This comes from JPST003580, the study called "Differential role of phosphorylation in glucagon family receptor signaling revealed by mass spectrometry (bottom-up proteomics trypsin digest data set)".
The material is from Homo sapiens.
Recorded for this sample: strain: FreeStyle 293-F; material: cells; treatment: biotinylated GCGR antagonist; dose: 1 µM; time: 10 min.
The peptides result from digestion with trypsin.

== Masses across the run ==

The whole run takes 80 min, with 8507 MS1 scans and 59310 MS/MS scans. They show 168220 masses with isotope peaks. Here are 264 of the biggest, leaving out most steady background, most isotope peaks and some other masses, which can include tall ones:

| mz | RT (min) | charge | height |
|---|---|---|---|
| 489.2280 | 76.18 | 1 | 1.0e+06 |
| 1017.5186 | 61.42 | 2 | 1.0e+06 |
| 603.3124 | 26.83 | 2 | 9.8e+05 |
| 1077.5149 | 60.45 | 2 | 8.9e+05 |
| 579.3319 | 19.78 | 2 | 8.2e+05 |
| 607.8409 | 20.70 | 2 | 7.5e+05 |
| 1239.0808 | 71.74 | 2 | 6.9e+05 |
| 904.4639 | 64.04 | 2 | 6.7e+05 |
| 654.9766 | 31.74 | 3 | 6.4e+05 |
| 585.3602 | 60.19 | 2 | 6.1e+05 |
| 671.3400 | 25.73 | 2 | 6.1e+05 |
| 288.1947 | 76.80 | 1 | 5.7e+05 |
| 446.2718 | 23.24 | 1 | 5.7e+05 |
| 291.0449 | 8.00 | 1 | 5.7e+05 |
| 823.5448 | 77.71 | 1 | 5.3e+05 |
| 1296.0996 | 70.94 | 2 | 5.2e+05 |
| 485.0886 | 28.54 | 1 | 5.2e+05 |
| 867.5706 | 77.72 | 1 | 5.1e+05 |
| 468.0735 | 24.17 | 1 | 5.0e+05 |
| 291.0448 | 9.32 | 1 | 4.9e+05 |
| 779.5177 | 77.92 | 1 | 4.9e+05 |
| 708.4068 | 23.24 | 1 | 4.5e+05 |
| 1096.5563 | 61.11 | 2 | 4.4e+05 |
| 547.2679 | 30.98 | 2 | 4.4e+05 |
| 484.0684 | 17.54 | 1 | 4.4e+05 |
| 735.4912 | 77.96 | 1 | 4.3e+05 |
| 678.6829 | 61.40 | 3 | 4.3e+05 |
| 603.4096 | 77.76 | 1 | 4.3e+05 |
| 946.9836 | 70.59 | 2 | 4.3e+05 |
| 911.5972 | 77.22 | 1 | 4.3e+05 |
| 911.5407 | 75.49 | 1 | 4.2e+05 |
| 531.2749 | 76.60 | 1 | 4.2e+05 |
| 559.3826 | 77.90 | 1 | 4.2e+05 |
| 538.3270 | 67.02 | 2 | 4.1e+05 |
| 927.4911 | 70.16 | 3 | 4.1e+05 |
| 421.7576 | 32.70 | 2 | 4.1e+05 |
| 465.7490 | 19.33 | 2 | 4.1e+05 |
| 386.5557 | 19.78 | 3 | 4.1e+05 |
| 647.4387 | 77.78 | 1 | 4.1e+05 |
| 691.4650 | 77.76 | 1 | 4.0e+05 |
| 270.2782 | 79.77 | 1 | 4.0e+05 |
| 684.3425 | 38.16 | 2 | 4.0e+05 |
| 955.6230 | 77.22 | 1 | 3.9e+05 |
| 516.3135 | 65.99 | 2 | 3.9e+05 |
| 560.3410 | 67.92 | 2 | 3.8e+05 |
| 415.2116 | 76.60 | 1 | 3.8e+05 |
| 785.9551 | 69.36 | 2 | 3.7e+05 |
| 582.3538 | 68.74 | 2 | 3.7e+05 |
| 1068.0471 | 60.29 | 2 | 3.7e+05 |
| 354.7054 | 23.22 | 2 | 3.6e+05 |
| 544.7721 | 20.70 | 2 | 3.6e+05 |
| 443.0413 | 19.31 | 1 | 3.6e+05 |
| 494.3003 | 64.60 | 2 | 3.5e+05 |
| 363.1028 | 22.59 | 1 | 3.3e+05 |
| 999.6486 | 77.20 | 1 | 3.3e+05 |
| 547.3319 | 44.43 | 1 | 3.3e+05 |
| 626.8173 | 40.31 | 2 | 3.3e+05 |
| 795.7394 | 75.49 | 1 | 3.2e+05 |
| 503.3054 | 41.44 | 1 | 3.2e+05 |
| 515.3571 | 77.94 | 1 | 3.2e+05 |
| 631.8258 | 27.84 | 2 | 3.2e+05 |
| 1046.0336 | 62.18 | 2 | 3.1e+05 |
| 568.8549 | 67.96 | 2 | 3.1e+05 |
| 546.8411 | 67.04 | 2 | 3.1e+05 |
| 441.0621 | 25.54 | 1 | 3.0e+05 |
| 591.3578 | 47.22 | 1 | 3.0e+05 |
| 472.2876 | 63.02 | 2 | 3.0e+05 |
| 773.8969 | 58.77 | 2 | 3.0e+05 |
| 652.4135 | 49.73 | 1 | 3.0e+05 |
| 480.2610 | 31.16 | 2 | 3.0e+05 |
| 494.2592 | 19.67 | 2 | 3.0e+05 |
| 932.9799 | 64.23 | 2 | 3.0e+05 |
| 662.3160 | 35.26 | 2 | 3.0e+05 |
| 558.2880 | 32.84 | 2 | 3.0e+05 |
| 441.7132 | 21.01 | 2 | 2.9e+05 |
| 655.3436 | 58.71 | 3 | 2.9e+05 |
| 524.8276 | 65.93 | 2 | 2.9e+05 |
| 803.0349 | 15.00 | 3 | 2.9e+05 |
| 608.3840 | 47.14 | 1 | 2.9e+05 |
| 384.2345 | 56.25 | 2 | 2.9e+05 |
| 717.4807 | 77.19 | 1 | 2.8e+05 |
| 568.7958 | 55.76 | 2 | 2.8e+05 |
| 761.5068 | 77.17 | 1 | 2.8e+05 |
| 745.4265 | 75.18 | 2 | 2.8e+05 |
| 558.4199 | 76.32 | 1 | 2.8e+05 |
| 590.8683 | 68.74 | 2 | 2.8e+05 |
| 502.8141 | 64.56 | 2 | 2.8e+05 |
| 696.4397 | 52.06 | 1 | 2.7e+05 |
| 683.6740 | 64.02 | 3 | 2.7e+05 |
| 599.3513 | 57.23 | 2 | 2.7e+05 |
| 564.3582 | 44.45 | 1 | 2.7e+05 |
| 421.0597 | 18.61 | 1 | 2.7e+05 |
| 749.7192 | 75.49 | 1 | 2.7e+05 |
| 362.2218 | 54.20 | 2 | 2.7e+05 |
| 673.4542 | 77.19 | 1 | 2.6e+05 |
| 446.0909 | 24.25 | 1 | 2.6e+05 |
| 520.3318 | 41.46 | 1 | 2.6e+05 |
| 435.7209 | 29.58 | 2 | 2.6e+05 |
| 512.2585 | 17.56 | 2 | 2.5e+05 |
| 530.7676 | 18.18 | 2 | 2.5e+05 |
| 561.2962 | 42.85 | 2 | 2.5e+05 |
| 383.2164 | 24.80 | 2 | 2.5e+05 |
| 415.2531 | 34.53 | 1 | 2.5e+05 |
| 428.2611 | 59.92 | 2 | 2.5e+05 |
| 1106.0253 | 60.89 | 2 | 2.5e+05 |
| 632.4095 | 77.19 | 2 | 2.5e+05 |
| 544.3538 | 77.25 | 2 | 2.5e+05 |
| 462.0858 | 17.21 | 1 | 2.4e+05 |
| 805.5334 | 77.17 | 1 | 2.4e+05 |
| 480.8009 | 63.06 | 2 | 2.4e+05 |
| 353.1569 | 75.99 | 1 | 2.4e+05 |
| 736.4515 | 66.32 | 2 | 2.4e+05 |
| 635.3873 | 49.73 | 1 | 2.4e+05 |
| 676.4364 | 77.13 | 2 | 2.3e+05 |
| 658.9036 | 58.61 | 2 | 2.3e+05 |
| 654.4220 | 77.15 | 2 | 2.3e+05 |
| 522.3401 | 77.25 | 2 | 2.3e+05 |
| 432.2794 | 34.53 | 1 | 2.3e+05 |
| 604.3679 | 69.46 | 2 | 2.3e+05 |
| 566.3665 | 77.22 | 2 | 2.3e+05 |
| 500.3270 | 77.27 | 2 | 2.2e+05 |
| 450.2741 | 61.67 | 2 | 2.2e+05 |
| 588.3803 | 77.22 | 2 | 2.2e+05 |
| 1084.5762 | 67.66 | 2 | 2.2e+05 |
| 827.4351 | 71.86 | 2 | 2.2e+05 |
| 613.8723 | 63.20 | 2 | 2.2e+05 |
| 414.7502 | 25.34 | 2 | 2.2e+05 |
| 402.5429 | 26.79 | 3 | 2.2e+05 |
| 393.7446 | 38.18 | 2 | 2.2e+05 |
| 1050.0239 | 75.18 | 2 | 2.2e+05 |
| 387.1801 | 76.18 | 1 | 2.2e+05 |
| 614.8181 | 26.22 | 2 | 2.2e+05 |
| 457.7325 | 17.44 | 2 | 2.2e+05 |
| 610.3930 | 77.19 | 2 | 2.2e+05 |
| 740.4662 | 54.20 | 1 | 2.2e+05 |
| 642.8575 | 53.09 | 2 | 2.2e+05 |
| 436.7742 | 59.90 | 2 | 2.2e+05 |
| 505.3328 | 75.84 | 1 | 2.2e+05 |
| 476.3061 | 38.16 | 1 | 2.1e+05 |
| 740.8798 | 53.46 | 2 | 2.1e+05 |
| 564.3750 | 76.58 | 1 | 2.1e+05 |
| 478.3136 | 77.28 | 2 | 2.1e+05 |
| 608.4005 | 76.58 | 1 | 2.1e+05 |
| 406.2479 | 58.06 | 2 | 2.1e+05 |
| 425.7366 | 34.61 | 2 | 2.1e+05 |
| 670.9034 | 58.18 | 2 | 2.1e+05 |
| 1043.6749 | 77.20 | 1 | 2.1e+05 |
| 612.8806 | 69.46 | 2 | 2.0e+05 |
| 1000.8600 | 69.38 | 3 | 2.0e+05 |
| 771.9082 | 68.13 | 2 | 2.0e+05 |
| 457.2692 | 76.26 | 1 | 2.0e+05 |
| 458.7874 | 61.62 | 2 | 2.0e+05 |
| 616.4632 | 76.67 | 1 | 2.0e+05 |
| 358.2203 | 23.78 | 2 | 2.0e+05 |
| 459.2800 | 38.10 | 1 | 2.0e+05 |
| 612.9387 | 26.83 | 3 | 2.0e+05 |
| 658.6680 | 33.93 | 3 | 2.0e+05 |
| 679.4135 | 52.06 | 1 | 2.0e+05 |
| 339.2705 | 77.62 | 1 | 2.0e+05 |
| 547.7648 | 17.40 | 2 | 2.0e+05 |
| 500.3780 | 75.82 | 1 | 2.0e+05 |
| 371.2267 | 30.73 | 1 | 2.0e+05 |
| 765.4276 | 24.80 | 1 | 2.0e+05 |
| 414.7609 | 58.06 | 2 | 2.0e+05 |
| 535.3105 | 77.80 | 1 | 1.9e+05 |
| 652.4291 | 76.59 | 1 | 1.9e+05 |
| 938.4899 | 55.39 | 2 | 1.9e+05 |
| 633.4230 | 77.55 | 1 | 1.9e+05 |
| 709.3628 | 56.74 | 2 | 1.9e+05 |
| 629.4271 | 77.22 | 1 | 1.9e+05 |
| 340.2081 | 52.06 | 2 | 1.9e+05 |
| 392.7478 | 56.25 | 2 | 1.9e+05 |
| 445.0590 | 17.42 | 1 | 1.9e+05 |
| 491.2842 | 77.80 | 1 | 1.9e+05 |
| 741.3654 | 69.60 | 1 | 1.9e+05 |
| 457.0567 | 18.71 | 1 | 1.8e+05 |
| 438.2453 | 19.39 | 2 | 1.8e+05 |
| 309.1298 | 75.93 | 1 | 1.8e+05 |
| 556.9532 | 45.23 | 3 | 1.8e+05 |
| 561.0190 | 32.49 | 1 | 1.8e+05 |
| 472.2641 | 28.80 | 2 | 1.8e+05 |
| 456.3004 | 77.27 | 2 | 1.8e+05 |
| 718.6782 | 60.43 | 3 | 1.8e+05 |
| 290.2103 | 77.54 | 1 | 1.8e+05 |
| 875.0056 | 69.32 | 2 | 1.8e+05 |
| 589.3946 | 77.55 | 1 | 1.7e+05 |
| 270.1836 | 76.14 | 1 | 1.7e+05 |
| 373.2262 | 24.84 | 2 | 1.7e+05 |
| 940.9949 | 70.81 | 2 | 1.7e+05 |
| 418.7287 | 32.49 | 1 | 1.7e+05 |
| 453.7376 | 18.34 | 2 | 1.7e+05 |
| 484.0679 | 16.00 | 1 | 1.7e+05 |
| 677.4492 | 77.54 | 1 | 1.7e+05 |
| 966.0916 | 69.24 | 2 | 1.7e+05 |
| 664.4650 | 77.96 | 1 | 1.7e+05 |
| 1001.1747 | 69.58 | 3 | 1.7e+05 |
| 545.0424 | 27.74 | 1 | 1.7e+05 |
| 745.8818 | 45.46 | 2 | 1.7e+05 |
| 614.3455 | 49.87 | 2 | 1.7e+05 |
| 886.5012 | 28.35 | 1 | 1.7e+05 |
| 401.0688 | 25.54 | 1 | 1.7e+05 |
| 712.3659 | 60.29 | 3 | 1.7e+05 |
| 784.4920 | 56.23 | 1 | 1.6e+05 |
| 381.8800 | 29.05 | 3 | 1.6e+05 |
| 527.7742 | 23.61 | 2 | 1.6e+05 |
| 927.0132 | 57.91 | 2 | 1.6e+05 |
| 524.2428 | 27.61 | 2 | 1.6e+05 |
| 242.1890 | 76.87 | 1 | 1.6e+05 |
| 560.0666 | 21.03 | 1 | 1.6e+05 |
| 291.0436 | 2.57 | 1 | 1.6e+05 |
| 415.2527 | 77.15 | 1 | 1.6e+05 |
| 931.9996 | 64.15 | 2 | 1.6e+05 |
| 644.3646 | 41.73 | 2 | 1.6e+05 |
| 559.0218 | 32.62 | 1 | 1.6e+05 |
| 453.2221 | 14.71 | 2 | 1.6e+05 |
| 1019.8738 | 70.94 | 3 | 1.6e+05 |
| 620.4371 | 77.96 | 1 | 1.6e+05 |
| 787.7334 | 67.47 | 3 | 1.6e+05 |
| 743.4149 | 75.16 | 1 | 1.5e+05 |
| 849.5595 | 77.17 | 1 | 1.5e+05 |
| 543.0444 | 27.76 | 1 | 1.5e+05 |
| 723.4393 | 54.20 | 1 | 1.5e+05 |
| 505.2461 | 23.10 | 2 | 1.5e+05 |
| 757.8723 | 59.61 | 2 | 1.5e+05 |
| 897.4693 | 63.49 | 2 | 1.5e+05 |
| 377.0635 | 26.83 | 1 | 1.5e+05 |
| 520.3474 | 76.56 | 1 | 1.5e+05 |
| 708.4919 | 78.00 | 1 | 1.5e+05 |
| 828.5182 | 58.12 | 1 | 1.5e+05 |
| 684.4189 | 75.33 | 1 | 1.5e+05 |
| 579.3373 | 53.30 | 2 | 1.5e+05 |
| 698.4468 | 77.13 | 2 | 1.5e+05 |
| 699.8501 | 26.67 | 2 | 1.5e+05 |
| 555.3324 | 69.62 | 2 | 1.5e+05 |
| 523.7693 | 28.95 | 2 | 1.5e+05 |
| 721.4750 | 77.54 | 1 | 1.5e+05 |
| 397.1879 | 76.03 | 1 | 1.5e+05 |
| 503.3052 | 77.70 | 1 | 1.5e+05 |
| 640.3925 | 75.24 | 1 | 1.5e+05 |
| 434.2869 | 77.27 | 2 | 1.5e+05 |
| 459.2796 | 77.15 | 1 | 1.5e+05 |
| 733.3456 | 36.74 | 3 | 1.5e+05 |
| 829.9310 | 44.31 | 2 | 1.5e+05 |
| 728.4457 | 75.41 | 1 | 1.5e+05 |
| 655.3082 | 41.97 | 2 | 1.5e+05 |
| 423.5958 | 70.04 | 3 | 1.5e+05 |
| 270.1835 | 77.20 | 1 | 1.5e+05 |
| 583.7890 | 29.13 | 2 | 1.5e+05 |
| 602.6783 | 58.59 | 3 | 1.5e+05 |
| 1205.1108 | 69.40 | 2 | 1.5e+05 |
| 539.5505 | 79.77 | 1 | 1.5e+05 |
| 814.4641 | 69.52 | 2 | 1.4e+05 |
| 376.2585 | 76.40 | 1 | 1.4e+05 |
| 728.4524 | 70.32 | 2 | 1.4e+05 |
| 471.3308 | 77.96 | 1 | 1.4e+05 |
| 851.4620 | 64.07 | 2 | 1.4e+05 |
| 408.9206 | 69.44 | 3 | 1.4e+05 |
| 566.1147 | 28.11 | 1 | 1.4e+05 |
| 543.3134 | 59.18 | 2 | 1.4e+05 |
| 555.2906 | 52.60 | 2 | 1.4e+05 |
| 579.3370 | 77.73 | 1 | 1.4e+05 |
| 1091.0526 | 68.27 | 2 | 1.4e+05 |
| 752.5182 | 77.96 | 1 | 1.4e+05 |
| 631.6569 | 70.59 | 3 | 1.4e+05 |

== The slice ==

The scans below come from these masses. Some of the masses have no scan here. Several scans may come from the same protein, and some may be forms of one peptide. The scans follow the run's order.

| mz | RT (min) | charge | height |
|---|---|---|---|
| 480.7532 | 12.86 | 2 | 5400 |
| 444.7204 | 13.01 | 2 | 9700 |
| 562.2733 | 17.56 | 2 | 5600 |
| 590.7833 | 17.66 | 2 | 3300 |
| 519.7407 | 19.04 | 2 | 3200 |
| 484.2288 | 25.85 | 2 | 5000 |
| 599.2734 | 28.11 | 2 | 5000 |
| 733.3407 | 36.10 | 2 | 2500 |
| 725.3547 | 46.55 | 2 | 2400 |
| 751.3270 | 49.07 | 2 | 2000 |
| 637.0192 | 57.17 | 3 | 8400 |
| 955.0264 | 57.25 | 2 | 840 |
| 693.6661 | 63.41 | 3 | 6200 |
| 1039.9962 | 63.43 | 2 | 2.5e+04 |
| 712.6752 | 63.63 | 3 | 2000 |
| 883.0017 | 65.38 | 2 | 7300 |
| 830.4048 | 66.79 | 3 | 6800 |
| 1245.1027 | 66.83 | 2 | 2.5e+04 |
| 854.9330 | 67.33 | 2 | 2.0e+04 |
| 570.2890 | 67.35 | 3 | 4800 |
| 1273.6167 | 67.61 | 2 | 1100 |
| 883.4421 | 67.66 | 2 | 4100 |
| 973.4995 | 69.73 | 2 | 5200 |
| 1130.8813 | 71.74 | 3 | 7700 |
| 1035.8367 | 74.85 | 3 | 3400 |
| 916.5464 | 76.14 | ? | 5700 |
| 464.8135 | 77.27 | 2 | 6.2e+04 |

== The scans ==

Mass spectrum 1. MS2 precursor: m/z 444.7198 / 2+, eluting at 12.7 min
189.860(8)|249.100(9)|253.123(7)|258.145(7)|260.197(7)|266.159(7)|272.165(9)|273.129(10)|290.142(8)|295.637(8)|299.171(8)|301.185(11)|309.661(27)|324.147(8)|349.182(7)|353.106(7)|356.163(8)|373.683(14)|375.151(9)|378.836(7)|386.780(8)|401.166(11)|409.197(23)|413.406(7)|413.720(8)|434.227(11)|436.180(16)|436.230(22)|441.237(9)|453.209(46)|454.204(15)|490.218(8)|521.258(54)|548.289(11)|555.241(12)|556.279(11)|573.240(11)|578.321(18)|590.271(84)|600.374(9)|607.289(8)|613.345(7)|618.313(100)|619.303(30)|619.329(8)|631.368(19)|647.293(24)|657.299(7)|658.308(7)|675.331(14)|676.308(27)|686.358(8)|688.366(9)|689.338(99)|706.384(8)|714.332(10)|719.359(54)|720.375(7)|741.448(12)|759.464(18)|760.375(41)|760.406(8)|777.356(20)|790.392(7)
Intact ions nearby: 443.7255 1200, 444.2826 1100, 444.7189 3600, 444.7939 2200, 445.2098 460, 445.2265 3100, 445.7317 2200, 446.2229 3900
Annotation: 290.142: y2 | 295.637: y4++ | 299.171: b3 | 436.180: y3-NH3 | 436.230: b4 | 453.209: y3 | 573.240: y4-NH3 | 590.271: y4 | 689.338: y5 | 714.332: b6 | 760.375: y6
Peptide: (+57.02)-AAVHYDR
P(correct): 70%
Source protein: THO complex subunit 4 (ALYREF, Q86V81), if the peptide is right

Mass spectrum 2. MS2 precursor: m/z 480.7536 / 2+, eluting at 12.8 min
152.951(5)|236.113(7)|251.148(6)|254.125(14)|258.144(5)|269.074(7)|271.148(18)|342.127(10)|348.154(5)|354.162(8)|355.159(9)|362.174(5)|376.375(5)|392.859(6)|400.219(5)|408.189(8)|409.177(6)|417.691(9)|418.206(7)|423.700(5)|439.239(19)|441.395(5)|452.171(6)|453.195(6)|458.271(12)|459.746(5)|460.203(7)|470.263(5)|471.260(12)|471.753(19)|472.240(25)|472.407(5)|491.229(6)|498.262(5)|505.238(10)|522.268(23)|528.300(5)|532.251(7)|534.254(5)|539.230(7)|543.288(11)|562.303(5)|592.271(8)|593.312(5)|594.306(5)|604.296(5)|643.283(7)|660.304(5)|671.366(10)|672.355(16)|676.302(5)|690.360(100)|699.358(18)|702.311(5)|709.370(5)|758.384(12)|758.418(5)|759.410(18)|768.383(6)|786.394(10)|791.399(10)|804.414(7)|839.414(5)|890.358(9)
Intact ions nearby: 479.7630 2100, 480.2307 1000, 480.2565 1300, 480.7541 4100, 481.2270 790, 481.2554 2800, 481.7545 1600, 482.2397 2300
Annotation: 254.125: b2-NH3 | 271.148: b2 | 348.154: int(PYS) | 408.189: y3-NH3 | 439.239: b4 | 471.753: p-H2O++ | 472.240: p-NH3++ | 505.238: y4-NH3 | 522.268: y4 | 593.312: y5 | 671.366: a6 | 672.355: y6-H2O | 690.360: y6 | 699.358: b6 | 768.383: b7-H2O | 786.394: b7
Peptide: NRPAPYSR
P(correct): 99%
Source protein: THO complex subunit 4 (ALYREF, Q86V81)

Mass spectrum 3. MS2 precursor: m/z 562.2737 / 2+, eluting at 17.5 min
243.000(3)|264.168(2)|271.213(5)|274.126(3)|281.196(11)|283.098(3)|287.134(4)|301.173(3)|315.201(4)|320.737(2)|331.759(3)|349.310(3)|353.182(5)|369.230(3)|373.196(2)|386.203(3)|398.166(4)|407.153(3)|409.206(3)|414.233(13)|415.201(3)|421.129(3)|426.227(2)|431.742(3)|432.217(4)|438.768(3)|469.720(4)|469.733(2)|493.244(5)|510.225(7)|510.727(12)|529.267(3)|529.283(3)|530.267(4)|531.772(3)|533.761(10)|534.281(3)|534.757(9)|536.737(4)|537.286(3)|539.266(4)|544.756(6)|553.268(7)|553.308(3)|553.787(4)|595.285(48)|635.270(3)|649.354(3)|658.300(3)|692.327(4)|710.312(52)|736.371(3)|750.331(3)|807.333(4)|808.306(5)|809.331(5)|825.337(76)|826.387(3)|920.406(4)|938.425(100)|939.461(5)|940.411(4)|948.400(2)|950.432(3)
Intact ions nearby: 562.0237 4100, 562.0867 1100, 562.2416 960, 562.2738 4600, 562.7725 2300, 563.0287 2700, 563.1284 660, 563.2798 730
Annotation: 271.213: a3 | 281.196: b3-H2O | 287.134: y2-NH3 | 414.233: b4 | 415.201: y3-NH3 | 432.217: y3 | 469.720: y7++ | 529.267: b5 | 533.761: y8++ | 553.268: p-H2O++ | 595.285: y4 | 692.327: b6 | 710.312: y5 | 807.333: y6-H2O | 808.306: y6-NH3 | 825.337: y6 | 920.406: y7-H2O | 938.425: y7
Peptide: GKLDDYQER
P(correct): 99%
Source protein: Caprin-1 (CAPRIN1, Q14444)

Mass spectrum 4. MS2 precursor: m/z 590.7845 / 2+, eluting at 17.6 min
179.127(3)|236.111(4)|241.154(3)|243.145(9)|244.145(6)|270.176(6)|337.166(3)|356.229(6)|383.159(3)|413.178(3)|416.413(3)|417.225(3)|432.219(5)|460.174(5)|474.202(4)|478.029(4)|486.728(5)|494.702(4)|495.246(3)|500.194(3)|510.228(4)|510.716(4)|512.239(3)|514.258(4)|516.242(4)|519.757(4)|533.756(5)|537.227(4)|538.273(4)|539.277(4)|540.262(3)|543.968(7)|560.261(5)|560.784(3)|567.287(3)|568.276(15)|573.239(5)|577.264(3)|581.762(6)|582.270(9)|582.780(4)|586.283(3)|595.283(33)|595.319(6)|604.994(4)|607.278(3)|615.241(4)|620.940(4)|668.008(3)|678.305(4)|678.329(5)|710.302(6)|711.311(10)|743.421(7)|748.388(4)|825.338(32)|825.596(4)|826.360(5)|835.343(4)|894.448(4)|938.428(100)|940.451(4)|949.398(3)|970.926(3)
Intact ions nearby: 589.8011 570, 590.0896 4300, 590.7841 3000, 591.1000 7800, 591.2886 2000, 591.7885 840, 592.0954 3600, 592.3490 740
Against scan 3, this peptide measures about 57.02 Da heavier. Recurring here: scan 3's y3, y4, y5, y6, y7 and y8++. Shifted by that mass: that scan's b5 to 586.283.
Annotation: 243.145: b2 | 356.229: b3 | 413.178: y6++ | 432.219: y3 | 533.756: y8++ | 568.276: b5-H2O | 577.264: y4-H2O | 582.270: p-NH3++ | 586.283: b5 | 595.283: y4 | 710.302: y5 | 825.338: y6 | 938.428: y7
Peptide: (+57.02)-GKLDDYQER
P(correct): 85%
Source protein: Caprin-1 (CAPRIN1, Q14444)

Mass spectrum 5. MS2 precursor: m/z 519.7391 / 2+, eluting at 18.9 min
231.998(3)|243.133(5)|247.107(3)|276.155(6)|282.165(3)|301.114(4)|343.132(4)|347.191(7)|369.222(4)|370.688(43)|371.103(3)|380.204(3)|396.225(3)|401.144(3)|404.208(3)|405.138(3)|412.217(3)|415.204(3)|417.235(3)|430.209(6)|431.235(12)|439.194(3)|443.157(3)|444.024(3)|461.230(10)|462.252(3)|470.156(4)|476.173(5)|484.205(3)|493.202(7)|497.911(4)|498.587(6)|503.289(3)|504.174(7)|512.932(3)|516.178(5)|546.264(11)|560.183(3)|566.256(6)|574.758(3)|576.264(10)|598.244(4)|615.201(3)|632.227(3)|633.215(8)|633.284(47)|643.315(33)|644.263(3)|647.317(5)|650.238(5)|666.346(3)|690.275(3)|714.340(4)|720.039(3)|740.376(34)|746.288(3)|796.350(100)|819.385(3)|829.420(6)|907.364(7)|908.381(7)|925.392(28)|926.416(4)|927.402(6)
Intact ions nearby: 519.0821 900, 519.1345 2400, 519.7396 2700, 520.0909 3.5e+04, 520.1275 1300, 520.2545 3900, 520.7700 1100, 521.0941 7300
Annotation: 243.133: b2 | 276.155: y2 | 301.114: int(DNA) | 347.191: y3 | 461.230: y4 | 576.264: y5 | 633.284: y6 | 746.288: b7-NH3 | 796.350: y7 | 907.364: y8-H2O | 908.381: y8-NH3 | 925.392: y8
Peptide: LEYGDNAEK
P(correct): 99%
Source protein: RNA transcription, translation and transport factor protein (RTRAF, Q9Y224)

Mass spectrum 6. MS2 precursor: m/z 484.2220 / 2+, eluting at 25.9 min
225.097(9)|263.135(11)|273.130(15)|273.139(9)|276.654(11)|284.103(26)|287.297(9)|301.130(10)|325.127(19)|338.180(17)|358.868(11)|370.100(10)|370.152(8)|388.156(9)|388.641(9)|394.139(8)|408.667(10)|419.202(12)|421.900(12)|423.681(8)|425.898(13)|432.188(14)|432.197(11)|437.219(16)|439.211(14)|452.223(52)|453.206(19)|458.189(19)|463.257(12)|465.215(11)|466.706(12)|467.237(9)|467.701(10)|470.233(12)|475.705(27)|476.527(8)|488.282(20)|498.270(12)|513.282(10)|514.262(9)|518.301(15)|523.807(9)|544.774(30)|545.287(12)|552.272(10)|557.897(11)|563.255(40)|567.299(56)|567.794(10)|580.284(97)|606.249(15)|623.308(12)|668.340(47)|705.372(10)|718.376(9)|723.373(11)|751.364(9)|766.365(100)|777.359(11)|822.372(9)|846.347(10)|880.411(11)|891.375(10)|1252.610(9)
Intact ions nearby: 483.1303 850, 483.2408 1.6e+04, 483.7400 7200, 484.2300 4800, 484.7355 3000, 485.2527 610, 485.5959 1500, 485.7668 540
Annotation: 338.180: y2 | 370.152: b3-H2O | 388.156: b3 | 432.197: y6-NH3++ | 452.223: y3 | 475.705: p-NH3++ | 563.255: y4-NH3 | 580.284: y4 | 766.365: y5 | 880.411: y6
Peptide: SNWQNYR
P(correct): 99%
Source protein: Thyroid hormone receptor-associated protein 3 (THRAP3, Q9Y2W1)

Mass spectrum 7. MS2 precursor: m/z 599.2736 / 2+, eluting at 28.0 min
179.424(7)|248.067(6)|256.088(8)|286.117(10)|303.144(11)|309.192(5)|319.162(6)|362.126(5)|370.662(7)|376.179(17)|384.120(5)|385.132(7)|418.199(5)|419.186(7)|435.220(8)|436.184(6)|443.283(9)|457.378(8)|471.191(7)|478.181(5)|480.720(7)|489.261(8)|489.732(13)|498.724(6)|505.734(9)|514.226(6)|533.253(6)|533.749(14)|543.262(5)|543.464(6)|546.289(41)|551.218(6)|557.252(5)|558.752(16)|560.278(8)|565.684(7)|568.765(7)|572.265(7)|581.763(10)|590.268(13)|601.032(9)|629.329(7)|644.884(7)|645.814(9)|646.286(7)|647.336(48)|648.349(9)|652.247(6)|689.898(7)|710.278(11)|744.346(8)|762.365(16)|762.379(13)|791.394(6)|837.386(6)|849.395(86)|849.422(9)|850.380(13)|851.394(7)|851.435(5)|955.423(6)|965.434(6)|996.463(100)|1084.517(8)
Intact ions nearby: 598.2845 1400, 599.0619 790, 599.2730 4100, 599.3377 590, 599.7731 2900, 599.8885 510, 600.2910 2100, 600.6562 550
Annotation: 319.162: y3 | 376.179: y4 | 436.184: b4 | 489.261: y5 | 489.732: y10-H2O++ | 533.253: y11-H2O++ | 546.289: y6 | 551.218: b5 | 590.268: p-H2O++ | 629.329: y7-H2O | 647.336: y7 | 652.247: b6 | 744.346: y8-H2O | 762.365: y8 | 849.395: y9 | 996.463: y10
Peptide: (+57.02)-GSFSDTGLGDGK
P(correct): 70%
Source protein: Thyroid hormone receptor-associated protein 3 (THRAP3, Q9Y2W1), if the peptide is right

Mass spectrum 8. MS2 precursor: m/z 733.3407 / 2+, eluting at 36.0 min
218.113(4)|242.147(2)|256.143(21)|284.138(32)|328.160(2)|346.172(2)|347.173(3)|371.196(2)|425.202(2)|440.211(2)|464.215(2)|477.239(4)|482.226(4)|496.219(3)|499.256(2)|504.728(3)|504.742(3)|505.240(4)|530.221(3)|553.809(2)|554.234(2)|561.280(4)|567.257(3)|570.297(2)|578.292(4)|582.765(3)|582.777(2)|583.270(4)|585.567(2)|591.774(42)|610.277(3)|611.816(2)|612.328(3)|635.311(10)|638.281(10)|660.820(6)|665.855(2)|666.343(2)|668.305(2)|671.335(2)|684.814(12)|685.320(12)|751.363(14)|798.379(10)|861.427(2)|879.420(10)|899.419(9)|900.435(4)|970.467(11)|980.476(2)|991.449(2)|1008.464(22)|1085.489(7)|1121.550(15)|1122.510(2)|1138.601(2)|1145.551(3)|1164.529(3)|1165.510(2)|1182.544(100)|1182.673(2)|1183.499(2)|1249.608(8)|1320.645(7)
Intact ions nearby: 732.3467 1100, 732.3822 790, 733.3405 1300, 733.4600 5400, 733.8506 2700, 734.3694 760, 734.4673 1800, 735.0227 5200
Annotation: 256.143: a2 | 284.138: b2 | 477.239: y5 | 496.219: b4 | 567.257: b5 | 578.292: y6 | 582.765: y12-H2O++ | 583.270: y12-NH3++ | 591.774: y12++ | 635.311: y7 | 668.305: b6 | 684.814: y13++ | 685.320: y13++ isotope | 798.379: y8 | 899.419: y9 | 970.467: y10 | 1085.489: y11 | 1164.529: y12-H2O | 1165.510: y12-NH3 | 1182.544: y12
Peptide: PWPDATYGTGSASR
P(correct): 99%
Source protein: Thyroid hormone receptor-associated protein 3 (THRAP3, Q9Y2W1)

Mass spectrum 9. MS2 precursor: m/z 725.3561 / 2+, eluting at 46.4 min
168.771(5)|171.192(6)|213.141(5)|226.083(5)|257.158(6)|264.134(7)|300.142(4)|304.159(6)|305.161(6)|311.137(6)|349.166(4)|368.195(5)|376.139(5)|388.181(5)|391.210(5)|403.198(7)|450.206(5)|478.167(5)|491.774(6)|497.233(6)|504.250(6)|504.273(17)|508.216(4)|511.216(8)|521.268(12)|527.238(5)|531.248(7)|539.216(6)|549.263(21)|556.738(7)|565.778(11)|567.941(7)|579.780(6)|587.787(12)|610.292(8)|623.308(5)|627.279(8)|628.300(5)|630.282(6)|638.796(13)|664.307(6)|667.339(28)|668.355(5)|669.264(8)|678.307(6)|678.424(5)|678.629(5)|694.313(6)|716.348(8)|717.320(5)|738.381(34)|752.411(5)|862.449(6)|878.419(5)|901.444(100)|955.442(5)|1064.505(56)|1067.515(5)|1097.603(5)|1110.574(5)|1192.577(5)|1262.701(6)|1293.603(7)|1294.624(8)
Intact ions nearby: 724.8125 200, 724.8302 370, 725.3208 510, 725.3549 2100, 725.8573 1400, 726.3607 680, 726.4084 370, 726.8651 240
Annotation: 304.159: y2 | 368.195: b4-H2O | 388.181: y3-NH3 | 504.273: y4 | 521.268: a5 | 531.248: b5-H2O | 549.263: b5 | 587.787: y9-H2O++ | 638.796: y10-NH3++ | 667.339: y5 | 694.313: b6-H2O | 716.348: p-H2O++ | 738.381: y6 | 901.444: y7 | 1064.505: y8 | 1192.577: y9 | 1293.603: y10
Peptide: GVTQYYAYVTER
P(correct): 99%
Source protein: Probable ATP-dependent RNA helicase DDX6 (DDX6, P26196)

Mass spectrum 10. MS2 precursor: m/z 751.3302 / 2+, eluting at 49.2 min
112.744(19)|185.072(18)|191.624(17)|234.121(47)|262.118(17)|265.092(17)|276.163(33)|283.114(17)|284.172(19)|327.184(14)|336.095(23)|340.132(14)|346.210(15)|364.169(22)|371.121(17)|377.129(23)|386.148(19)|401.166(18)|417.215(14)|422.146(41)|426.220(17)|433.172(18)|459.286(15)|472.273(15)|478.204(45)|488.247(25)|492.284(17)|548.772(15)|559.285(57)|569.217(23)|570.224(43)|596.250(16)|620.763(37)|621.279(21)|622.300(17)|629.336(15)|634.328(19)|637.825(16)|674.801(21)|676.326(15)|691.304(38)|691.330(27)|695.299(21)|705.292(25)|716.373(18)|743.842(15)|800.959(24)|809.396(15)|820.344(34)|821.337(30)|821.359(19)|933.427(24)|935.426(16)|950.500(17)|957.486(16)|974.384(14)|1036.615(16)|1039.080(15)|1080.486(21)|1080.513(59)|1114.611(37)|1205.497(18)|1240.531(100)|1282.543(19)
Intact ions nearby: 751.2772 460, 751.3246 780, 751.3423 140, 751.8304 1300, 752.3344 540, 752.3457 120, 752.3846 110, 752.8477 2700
Annotation: 234.121: a2 | 262.118: b2 | 284.172: y2 | 422.146: b3 | 569.217: b4 | 620.763: y9++ | 691.304: y5 | 820.344: y6 | 933.427: y7 | 1080.513: y8 | 1240.531: y9
Peptide: (+57.02)-GFC(+57.02)FLEYEDHK
P(correct): 65%
Source protein: Heterogeneous nuclear ribonucleoprotein Q (SYNCRIP, O60506) (or a close relative), if the peptide is right

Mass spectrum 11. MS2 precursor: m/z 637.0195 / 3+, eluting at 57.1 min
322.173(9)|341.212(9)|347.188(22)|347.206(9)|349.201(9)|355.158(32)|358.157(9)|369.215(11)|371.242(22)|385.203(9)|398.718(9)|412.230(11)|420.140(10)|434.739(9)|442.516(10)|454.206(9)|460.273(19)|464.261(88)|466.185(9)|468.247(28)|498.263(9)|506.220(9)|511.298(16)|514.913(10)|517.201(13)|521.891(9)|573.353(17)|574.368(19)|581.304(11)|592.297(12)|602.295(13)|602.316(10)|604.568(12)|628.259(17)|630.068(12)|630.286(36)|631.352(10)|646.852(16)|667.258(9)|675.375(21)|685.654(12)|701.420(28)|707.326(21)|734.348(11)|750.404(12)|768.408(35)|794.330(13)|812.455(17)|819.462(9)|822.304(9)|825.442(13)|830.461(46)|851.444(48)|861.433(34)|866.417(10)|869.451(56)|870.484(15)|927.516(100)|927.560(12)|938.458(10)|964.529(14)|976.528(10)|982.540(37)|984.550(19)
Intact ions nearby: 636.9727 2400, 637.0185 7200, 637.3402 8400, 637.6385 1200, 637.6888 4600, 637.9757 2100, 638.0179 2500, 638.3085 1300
Annotation: 347.188: y3 | 355.158: int(PEQ) | 460.273: y4 | 464.261: y8++ | 468.247: int(LPEQ) | 511.298: b4 | 573.353: y5 | 631.352: p-NH3+++ | 701.420: y6 | 750.404: b6-H2O | 768.408: b6 | 812.455: y7-H2O | 830.461: y7 | 851.444: b7-H2O | 869.451: b7 | 927.516: y8 | 964.529: b8-H2O | 982.540: b8
Peptide: FLLHQETLPEQLLAEK
P(correct): 99%
Source protein: Nuclear pore complex protein Nup133 (NUP133, Q8WUM0)

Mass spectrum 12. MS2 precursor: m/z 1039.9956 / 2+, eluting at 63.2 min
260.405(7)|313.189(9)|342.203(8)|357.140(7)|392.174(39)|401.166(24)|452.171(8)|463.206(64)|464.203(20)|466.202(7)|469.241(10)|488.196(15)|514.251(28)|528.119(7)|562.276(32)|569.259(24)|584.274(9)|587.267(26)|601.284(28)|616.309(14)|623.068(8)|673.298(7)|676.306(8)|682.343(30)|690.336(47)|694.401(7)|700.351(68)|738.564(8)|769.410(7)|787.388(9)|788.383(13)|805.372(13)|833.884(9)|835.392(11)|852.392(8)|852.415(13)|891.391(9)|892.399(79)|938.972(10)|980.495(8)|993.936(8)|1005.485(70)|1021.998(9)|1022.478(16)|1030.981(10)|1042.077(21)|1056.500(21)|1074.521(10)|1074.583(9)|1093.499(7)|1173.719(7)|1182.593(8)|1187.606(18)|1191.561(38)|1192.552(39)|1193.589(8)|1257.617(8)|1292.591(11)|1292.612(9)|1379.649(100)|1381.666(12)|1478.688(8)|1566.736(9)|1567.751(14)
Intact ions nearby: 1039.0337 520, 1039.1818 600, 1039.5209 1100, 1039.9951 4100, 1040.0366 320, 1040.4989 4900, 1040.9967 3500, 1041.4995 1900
Annotation: 392.174: y3 | 401.166: b4 | 463.206: y4 | 514.251: b5 | 562.276: y5 | 587.267: y11-H2O++ | 601.284: b6 | 673.298: y7-NH3 | 682.343: b7-H2O | 690.336: y7 | 700.351: b7 | 787.388: b8 | 805.372: y8 | 892.399: y9 | 1005.485: y10 | 1030.981: p-H2O++ | 1056.500: b10-H2O | 1074.521: b10 | 1187.606: b11 | 1191.561: y11 | 1292.612: y12 | 1379.649: y13 | 1478.688: y14
Peptide: IGDDLSVSTWLSDGAVAGC(+57.02)R
P(correct): 99%
Source protein: Glucagon receptor (GCGR, P47871)

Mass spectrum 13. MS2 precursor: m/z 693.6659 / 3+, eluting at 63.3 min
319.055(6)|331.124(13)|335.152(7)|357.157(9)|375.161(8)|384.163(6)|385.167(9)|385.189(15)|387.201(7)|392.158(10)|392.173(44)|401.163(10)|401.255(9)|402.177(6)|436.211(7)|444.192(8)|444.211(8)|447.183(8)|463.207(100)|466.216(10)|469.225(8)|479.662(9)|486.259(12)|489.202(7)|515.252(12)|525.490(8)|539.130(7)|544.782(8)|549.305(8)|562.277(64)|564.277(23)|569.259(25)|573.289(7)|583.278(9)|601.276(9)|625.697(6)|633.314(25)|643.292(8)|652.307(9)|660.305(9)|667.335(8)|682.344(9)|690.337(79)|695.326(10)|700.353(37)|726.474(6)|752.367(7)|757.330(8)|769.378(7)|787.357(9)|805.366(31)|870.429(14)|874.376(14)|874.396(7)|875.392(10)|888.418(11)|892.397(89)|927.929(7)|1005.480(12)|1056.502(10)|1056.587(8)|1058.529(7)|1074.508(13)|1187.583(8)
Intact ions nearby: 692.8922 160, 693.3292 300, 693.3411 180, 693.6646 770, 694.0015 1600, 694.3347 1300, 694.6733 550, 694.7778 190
Same neutral mass as scan 12, in a different charge state and at about the same time. The peaks in common include that scan's b11, y3, y4, y5, y7, y8, y9 and y10.
Annotation: 331.124: int(SDGA) | 335.152: y2 | 387.201: int(WLS) | 392.173: y3 | 401.163: b4 | 463.207: y4 | 562.277: y5 | 573.289: a6 | 583.278: b6-H2O | 601.276: b6 | 633.314: y6 | 682.344: b7-H2O | 690.337: y7 | 700.353: b7 | 769.378: b8-H2O | 787.357: y8-H2O | 805.366: y8 | 870.429: b9-H2O | 874.376: y9-H2O | 888.418: b9 | 892.397: y9 | 1005.480: y10 | 1056.502: b10-H2O | 1074.508: b10 | 1187.583: b11
Peptide: IGDDLSVSTWLSDGAVAGC(+57.02)R
P(correct): 99%
Source protein: Glucagon receptor (GCGR, P47871)

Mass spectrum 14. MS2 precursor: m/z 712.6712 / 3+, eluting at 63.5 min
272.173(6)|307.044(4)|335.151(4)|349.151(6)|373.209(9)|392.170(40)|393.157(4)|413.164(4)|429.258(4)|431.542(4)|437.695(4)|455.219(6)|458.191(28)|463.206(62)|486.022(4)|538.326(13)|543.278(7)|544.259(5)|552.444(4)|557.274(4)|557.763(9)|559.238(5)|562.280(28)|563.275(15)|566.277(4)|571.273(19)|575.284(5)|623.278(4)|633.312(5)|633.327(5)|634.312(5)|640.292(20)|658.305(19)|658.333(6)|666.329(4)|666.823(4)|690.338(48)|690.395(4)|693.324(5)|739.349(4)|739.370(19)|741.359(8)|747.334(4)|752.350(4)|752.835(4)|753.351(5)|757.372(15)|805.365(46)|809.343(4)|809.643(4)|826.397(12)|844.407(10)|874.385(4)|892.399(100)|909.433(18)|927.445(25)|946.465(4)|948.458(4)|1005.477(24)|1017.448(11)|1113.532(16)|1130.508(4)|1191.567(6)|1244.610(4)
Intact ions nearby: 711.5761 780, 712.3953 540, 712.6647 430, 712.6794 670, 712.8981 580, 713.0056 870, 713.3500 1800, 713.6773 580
Relative to scan 12, this peptide measures about 57.02 Da heavier. Recurring here: that scan's y3, y4, y5, y7, y8, y9, y10 and y11. Shifted by that mass: that scan's b4 to 458.191, b5 to 571.273, b6 to 658.305, b7 to 757.372, b8 to 844.407.
Annotation: 335.151: y2 | 392.170: y3 | 437.695: y9-H2O++ | 458.191: b4 | 463.206: y4 | 543.278: a5 | 562.280: y5 | 571.273: b5 | 633.312: y6 | 640.292: b6-H2O | 658.305: b6 | 690.338: y7 | 739.370: b7-H2O | 757.372: b7 | 805.365: y8 | 826.397: b8-H2O | 844.407: b8 | 874.385: y9-H2O | 892.399: y9 | 927.445: b9-H2O | 1005.477: y10 | 1113.532: b10-H2O | 1191.567: y11 | 1244.610: b11
Peptide: (+57.02)-IGDDLSVSTWLSDGAVAGC(+57.02)R
P(correct): 65%
Source protein: Glucagon receptor (GCGR, P47871), if the peptide is right

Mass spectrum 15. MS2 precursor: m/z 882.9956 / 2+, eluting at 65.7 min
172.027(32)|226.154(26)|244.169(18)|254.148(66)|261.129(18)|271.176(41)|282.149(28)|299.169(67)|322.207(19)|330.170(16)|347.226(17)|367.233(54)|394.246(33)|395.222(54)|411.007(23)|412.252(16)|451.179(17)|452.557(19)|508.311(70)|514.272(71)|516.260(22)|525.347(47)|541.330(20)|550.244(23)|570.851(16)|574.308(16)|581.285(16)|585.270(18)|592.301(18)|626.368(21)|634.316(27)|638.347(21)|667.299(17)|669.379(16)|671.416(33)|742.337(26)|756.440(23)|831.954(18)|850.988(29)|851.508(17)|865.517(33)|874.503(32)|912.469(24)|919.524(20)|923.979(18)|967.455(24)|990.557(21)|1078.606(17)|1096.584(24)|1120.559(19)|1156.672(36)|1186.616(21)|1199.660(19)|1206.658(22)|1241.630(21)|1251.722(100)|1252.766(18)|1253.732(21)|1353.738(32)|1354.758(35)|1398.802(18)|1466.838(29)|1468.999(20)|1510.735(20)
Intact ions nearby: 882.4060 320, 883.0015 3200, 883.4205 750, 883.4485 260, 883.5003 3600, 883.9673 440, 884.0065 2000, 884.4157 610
Annotation: nothing assigned
Peptide: none found

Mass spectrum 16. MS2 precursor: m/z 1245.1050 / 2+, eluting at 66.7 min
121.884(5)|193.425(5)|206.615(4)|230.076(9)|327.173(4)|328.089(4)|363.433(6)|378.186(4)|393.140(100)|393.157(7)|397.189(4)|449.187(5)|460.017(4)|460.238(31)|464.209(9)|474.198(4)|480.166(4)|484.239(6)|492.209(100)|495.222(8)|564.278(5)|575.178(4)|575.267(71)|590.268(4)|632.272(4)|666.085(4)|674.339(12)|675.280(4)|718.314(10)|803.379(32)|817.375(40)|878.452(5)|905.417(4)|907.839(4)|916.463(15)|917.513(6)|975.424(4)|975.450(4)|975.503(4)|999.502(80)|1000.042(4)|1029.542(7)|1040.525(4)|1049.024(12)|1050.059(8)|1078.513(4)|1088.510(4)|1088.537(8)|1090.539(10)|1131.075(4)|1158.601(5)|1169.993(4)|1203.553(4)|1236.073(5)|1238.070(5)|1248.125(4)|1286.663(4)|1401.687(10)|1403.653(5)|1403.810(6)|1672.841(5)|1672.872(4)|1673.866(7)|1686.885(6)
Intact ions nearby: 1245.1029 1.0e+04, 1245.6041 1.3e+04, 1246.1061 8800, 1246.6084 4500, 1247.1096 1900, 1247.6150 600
Annotation: 230.076: b2 | 393.140: b3 | 460.238: y4 | 474.198: b4-H2O | 484.239: int(PEVSA) | 492.209: b4 | 575.267: y5 | 674.339: y6 | 718.314: b6 | 803.379: y7 | 817.375: b7 | 916.463: y8 | 975.450: b9 | 999.502: y18++ | 1029.542: y9 | 1040.525: y19-NH3++ | 1049.024: y19++ | 1088.537: b10 | 1158.601: y10 | 1203.553: b11 | 1236.073: p-H2O++ | 1286.663: y11 | 1401.687: y12 | 1672.841: y15
Peptide: DNYVPEVSALDQEIIEVDPDTK
P(correct): 99%
Source protein: Small ribosomal subunit protein eS17 (RPS17, P08708)

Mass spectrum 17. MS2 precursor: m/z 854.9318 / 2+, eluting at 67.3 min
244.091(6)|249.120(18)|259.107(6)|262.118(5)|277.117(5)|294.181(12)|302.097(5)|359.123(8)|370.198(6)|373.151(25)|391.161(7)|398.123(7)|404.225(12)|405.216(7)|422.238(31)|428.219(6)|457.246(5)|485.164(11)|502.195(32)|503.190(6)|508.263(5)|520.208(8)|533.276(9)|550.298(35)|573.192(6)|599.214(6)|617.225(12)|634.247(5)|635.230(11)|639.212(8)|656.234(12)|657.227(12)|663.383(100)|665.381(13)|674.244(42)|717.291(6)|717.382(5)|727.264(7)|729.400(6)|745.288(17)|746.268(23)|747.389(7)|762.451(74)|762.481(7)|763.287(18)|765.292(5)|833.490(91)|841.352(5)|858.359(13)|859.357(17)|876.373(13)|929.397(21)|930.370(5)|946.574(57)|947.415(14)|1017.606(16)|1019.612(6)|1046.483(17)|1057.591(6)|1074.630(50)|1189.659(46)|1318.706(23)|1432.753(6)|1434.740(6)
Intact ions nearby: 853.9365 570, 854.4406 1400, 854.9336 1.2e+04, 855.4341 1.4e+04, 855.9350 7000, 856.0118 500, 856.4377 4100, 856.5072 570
Annotation: 244.091: int(NE) | 249.120: a2 | 259.107: b2-H2O | 262.118: int(FN) | 277.117: b2 | 294.181: y2 | 302.097: int(EDG) | 373.151: b3-H2O | 391.161: b3 | 405.216: y3-NH3 | 422.238: y3 | 502.195: b4-H2O | 520.208: b4 | 533.276: y4-NH3 | 550.298: y4 | 617.225: b5-H2O | 635.230: b5 | 663.383: y5 | 674.244: b6-H2O | 745.288: b7-H2O | 746.268: b7-NH3 | 762.451: y6 | 763.287: b7 | 833.490: y7 | 858.359: b8-H2O | 859.357: b8-NH3 | 876.373: b8 | 929.397: b9-H2O | 946.574: y8 | 947.415: b9 | 1017.606: y9 | 1046.483: b10 | 1057.591: y10-NH3 | 1074.630: y10 | 1189.659: y11 | 1318.706: y12 | 1432.753: y13
Peptide: EFNEDGALAVLQQFK
P(correct): 99%
Source protein: Heterogeneous nuclear ribonucleoprotein Q (SYNCRIP, O60506)

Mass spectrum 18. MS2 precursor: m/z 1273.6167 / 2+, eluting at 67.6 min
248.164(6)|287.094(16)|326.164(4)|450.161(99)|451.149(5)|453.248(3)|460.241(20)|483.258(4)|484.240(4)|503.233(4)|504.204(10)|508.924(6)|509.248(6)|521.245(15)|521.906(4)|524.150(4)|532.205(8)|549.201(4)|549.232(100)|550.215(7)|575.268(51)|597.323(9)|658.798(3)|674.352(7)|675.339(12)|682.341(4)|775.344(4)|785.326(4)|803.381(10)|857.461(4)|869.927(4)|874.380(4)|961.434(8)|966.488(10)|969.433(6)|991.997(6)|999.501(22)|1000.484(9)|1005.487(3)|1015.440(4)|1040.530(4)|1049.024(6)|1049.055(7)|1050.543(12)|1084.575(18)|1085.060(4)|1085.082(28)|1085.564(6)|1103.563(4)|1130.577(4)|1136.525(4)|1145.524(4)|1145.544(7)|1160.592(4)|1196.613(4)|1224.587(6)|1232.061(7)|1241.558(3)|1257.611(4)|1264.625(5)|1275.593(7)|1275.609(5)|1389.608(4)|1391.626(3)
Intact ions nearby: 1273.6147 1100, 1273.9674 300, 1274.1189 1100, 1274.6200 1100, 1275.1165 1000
Annotation: 248.164: y2 | 287.094: b2 | 450.161: b3 | 460.241: y4 | 484.240: int(PEVSA) | 532.205: b4-NH3 | 549.232: b4 | 575.268: y5 | 597.323: int(PEVSAL) | 803.381: y7 | 874.380: b7 | 961.434: b8 | 999.501: y18++ | 1015.440: b9-NH3 | 1040.530: y19-NH3++ | 1049.024: y19++ | 1130.577: y20++ | 1145.544: b10 | 1264.625: p-H2O++
Peptide: (+57.02)-DNYVPEVSALDQEIIEVDPDTK
P(correct): 40%
Source protein: Small ribosomal subunit protein eS17 (RPS17, P08708), if the peptide is right

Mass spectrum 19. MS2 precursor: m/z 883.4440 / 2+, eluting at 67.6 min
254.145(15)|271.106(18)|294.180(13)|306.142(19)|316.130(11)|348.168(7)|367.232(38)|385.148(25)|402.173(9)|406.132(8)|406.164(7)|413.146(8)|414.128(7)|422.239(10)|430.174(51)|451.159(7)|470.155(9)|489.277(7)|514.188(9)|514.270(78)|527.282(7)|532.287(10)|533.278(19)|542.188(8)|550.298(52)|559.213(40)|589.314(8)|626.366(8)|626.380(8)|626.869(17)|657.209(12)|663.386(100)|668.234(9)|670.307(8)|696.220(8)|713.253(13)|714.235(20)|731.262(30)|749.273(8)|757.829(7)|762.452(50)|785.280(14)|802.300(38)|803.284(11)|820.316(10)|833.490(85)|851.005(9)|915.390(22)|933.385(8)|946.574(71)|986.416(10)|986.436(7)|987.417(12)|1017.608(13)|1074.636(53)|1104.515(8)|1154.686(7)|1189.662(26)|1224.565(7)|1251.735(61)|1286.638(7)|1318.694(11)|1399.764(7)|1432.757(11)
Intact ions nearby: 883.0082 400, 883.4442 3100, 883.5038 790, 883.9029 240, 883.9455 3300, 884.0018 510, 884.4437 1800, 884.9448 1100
Annotation: 294.180: y2 | 306.142: a2 | 316.130: b2-H2O | 422.239: y3 | 430.174: b3-H2O | 532.287: y4-H2O | 533.278: y4-NH3 | 550.298: y4 | 559.213: b4-H2O | 663.386: y5 | 731.262: b6-H2O | 749.273: b6 | 762.452: y6 | 802.300: b7-H2O | 803.284: b7-NH3 | 820.316: b7 | 833.490: y7 | 915.390: b8-H2O | 933.385: b8 | 946.574: y8 | 986.416: b9-H2O | 987.417: b9-NH3 | 1017.608: y9 | 1074.636: y10 | 1189.662: y11 | 1318.694: y12 | 1432.757: y13
Peptide: E(+57.02)FNEDGALAVLQQFK
P(correct): 35%
Competing matches: (+57.02)-EFNEDGALAVLQQFK 10%
Same sequence; the site is what is uncertain.
Source protein: Heterogeneous nuclear ribonucleoprotein Q (SYNCRIP, O60506), if the peptide is right

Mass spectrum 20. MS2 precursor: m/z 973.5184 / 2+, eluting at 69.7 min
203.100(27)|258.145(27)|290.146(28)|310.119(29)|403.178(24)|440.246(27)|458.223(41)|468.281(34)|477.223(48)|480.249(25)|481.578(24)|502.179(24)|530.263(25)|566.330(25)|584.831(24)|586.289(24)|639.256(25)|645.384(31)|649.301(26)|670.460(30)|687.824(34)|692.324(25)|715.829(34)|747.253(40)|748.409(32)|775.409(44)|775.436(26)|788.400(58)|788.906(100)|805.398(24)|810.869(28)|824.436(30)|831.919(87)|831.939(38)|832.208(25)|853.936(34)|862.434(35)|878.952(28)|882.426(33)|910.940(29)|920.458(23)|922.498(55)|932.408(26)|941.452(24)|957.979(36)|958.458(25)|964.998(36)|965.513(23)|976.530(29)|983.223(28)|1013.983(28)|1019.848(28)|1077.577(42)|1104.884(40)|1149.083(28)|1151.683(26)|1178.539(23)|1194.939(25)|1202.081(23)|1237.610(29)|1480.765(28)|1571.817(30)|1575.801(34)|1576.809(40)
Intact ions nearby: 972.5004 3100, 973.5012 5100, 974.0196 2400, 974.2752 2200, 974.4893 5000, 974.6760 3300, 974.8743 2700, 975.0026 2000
Annotation: 290.146: y2 | 468.281: b5 | 775.409: y6 | 788.400: y14++ | 788.906: y14++ isotope | 831.919: y15++ | 862.434: y7 | 964.998: p-NH3++ | 1575.801: y14 | 1576.809: y14 isotope
Peptide: GILSPSSDLTLSSVLWDR
P(correct): 65%
Source protein: Nuclear pore complex protein Nup133 (NUP133, Q8WUM0), if the peptide is right

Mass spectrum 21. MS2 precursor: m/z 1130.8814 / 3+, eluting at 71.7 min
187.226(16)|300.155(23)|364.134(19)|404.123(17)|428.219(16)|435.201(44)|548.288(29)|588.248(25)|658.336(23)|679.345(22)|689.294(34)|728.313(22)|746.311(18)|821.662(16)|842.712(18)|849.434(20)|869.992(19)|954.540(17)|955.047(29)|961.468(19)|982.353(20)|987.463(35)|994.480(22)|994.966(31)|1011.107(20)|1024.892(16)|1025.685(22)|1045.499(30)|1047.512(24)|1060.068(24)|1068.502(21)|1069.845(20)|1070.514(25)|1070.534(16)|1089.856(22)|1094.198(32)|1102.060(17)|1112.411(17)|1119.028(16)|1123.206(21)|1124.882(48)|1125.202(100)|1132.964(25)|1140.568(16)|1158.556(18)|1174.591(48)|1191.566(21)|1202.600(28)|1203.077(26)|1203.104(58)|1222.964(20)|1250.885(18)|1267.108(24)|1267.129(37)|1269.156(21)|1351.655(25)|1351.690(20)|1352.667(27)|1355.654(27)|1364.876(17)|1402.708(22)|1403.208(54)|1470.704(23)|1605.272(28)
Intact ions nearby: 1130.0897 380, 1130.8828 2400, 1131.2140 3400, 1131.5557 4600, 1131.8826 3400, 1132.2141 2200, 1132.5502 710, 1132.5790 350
Annotation: 300.155: b3 | 404.123: int(DQC(+57.02)) | 428.219: b4 | 435.201: y3 | 548.288: y4 | 588.248: b5 | 689.294: b6 | 728.313: b7-H2O | 746.311: b7 | 849.434: y7 | 961.468: b17++ | 987.463: b9 | 994.480: y19++ | 1124.882: p-H2O+++ | 1125.202: p-NH3+++ | 1140.568: y10 | 1191.566: b11 | 1202.600: y23++ | 1203.104: y23++ isotope | 1351.690: y26++ | 1355.654: y13
Peptide: LADQC(+57.02)TGLQGFLVFHSFGGGTGSGFTSLLMER
P(correct): 90%
Source protein: Tubulin alpha-1B chain (TUBA1B, P68363) (or a close relative)

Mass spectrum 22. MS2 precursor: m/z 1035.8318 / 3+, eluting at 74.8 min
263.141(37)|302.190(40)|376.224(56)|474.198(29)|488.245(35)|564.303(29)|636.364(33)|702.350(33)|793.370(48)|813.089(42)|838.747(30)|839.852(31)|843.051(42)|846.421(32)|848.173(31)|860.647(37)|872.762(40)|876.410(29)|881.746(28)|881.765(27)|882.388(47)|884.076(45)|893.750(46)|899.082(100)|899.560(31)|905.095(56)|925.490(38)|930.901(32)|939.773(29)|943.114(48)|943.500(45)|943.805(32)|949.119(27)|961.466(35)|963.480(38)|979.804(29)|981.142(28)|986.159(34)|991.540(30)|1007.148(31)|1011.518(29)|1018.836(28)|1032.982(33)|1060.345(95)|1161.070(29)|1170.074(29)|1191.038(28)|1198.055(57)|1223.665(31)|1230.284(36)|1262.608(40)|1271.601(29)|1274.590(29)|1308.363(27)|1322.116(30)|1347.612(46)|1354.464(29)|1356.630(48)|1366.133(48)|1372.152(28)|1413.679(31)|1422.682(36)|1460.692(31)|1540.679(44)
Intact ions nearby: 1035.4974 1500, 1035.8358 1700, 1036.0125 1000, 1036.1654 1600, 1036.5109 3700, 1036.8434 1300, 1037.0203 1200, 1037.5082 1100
Annotation: 263.141: y2 | 376.224: y3 | 564.303: y5 | 961.466: b17++ | 1198.055: b24++ | 1271.601: b25++ | 1322.116: b26++ | 1356.630: b27-H2O++
Peptide: LADQC(+57.02)TGLQGFLVFHSFGGGTGSGFTSLLM
P(correct): 60%
Source protein: Tubulin alpha-1B chain (TUBA1B, P68363) (or a close relative), if the peptide is right

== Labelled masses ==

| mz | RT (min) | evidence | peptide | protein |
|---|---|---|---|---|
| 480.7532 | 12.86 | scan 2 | NRPAPYSR | ALYREF |
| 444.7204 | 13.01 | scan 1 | (+57.02)-AAVHYDR (uncertain) | ALYREF, if the peptide is right |
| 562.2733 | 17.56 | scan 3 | GKLDDYQER | CAPRIN1 |
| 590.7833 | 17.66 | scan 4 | (+57.02)-GKLDDYQER | CAPRIN1 |
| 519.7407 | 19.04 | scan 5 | LEYGDNAEK | RTRAF |
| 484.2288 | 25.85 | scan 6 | SNWQNYR | THRAP3 |
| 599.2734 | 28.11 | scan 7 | (+57.02)-GSFSDTGLGDGK (uncertain) | THRAP3, if the peptide is right |
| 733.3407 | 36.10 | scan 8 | PWPDATYGTGSASR | THRAP3 |
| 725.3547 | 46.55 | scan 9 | GVTQYYAYVTER | DDX6 |
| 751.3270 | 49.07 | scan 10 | (+57.02)-GFC(+57.02)FLEYEDHK (uncertain) | SYNCRIP (or a close relative), if the peptide is right |
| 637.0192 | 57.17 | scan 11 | FLLHQETLPEQLLAEK | NUP133 |
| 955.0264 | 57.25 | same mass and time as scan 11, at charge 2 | FLLHQETLPEQLLAEK | NUP133 |
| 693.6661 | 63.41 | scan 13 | IGDDLSVSTWLSDGAVAGC(+57.02)R | GCGR |
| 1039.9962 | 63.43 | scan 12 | IGDDLSVSTWLSDGAVAGC(+57.02)R | GCGR |
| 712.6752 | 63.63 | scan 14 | (+57.02)-IGDDLSVSTWLSDGAVAGC(+57.02)R (uncertain) | GCGR, if the peptide is right |
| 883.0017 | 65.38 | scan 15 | unlabelled | - |
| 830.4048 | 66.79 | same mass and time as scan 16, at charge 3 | DNYVPEVSALDQEIIEVDPDTK | RPS17 |
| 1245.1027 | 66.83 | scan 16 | DNYVPEVSALDQEIIEVDPDTK | RPS17 |
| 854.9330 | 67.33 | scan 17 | EFNEDGALAVLQQFK | SYNCRIP |
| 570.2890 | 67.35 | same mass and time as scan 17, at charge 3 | EFNEDGALAVLQQFK | SYNCRIP |
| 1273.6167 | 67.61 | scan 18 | (+57.02)-DNYVPEVSALDQEIIEVDPDTK (only a guess) | RPS17, if the peptide is right |
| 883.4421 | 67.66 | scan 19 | E(+57.02)FNEDGALAVLQQFK (only a guess) | SYNCRIP, if the peptide is right |
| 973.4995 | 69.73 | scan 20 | GILSPSSDLTLSSVLWDR (uncertain) | NUP133, if the peptide is right |
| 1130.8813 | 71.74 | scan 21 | LADQC(+57.02)TGLQGFLVFHSFGGGTGSGFTSLLMER | TUBA1B (or a close relative) |
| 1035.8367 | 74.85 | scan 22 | LADQC(+57.02)TGLQGFLVFHSFGGGTGSGFTSLLM (uncertain) | TUBA1B (or a close relative), if the peptide is right |
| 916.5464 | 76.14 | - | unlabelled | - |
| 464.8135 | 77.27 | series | probably a PEG-type polymer or detergent, one of a series 44.026 Da apart in neutral mass | - |

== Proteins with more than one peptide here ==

- Scans 6 and 8: 2 peptides of Thyroid hormone receptor-associated protein 3 (THRAP3, Q9Y2W1). These scans cover residues 109-115 and 222-235 of its 955 residues. Scan 7 may belong here too.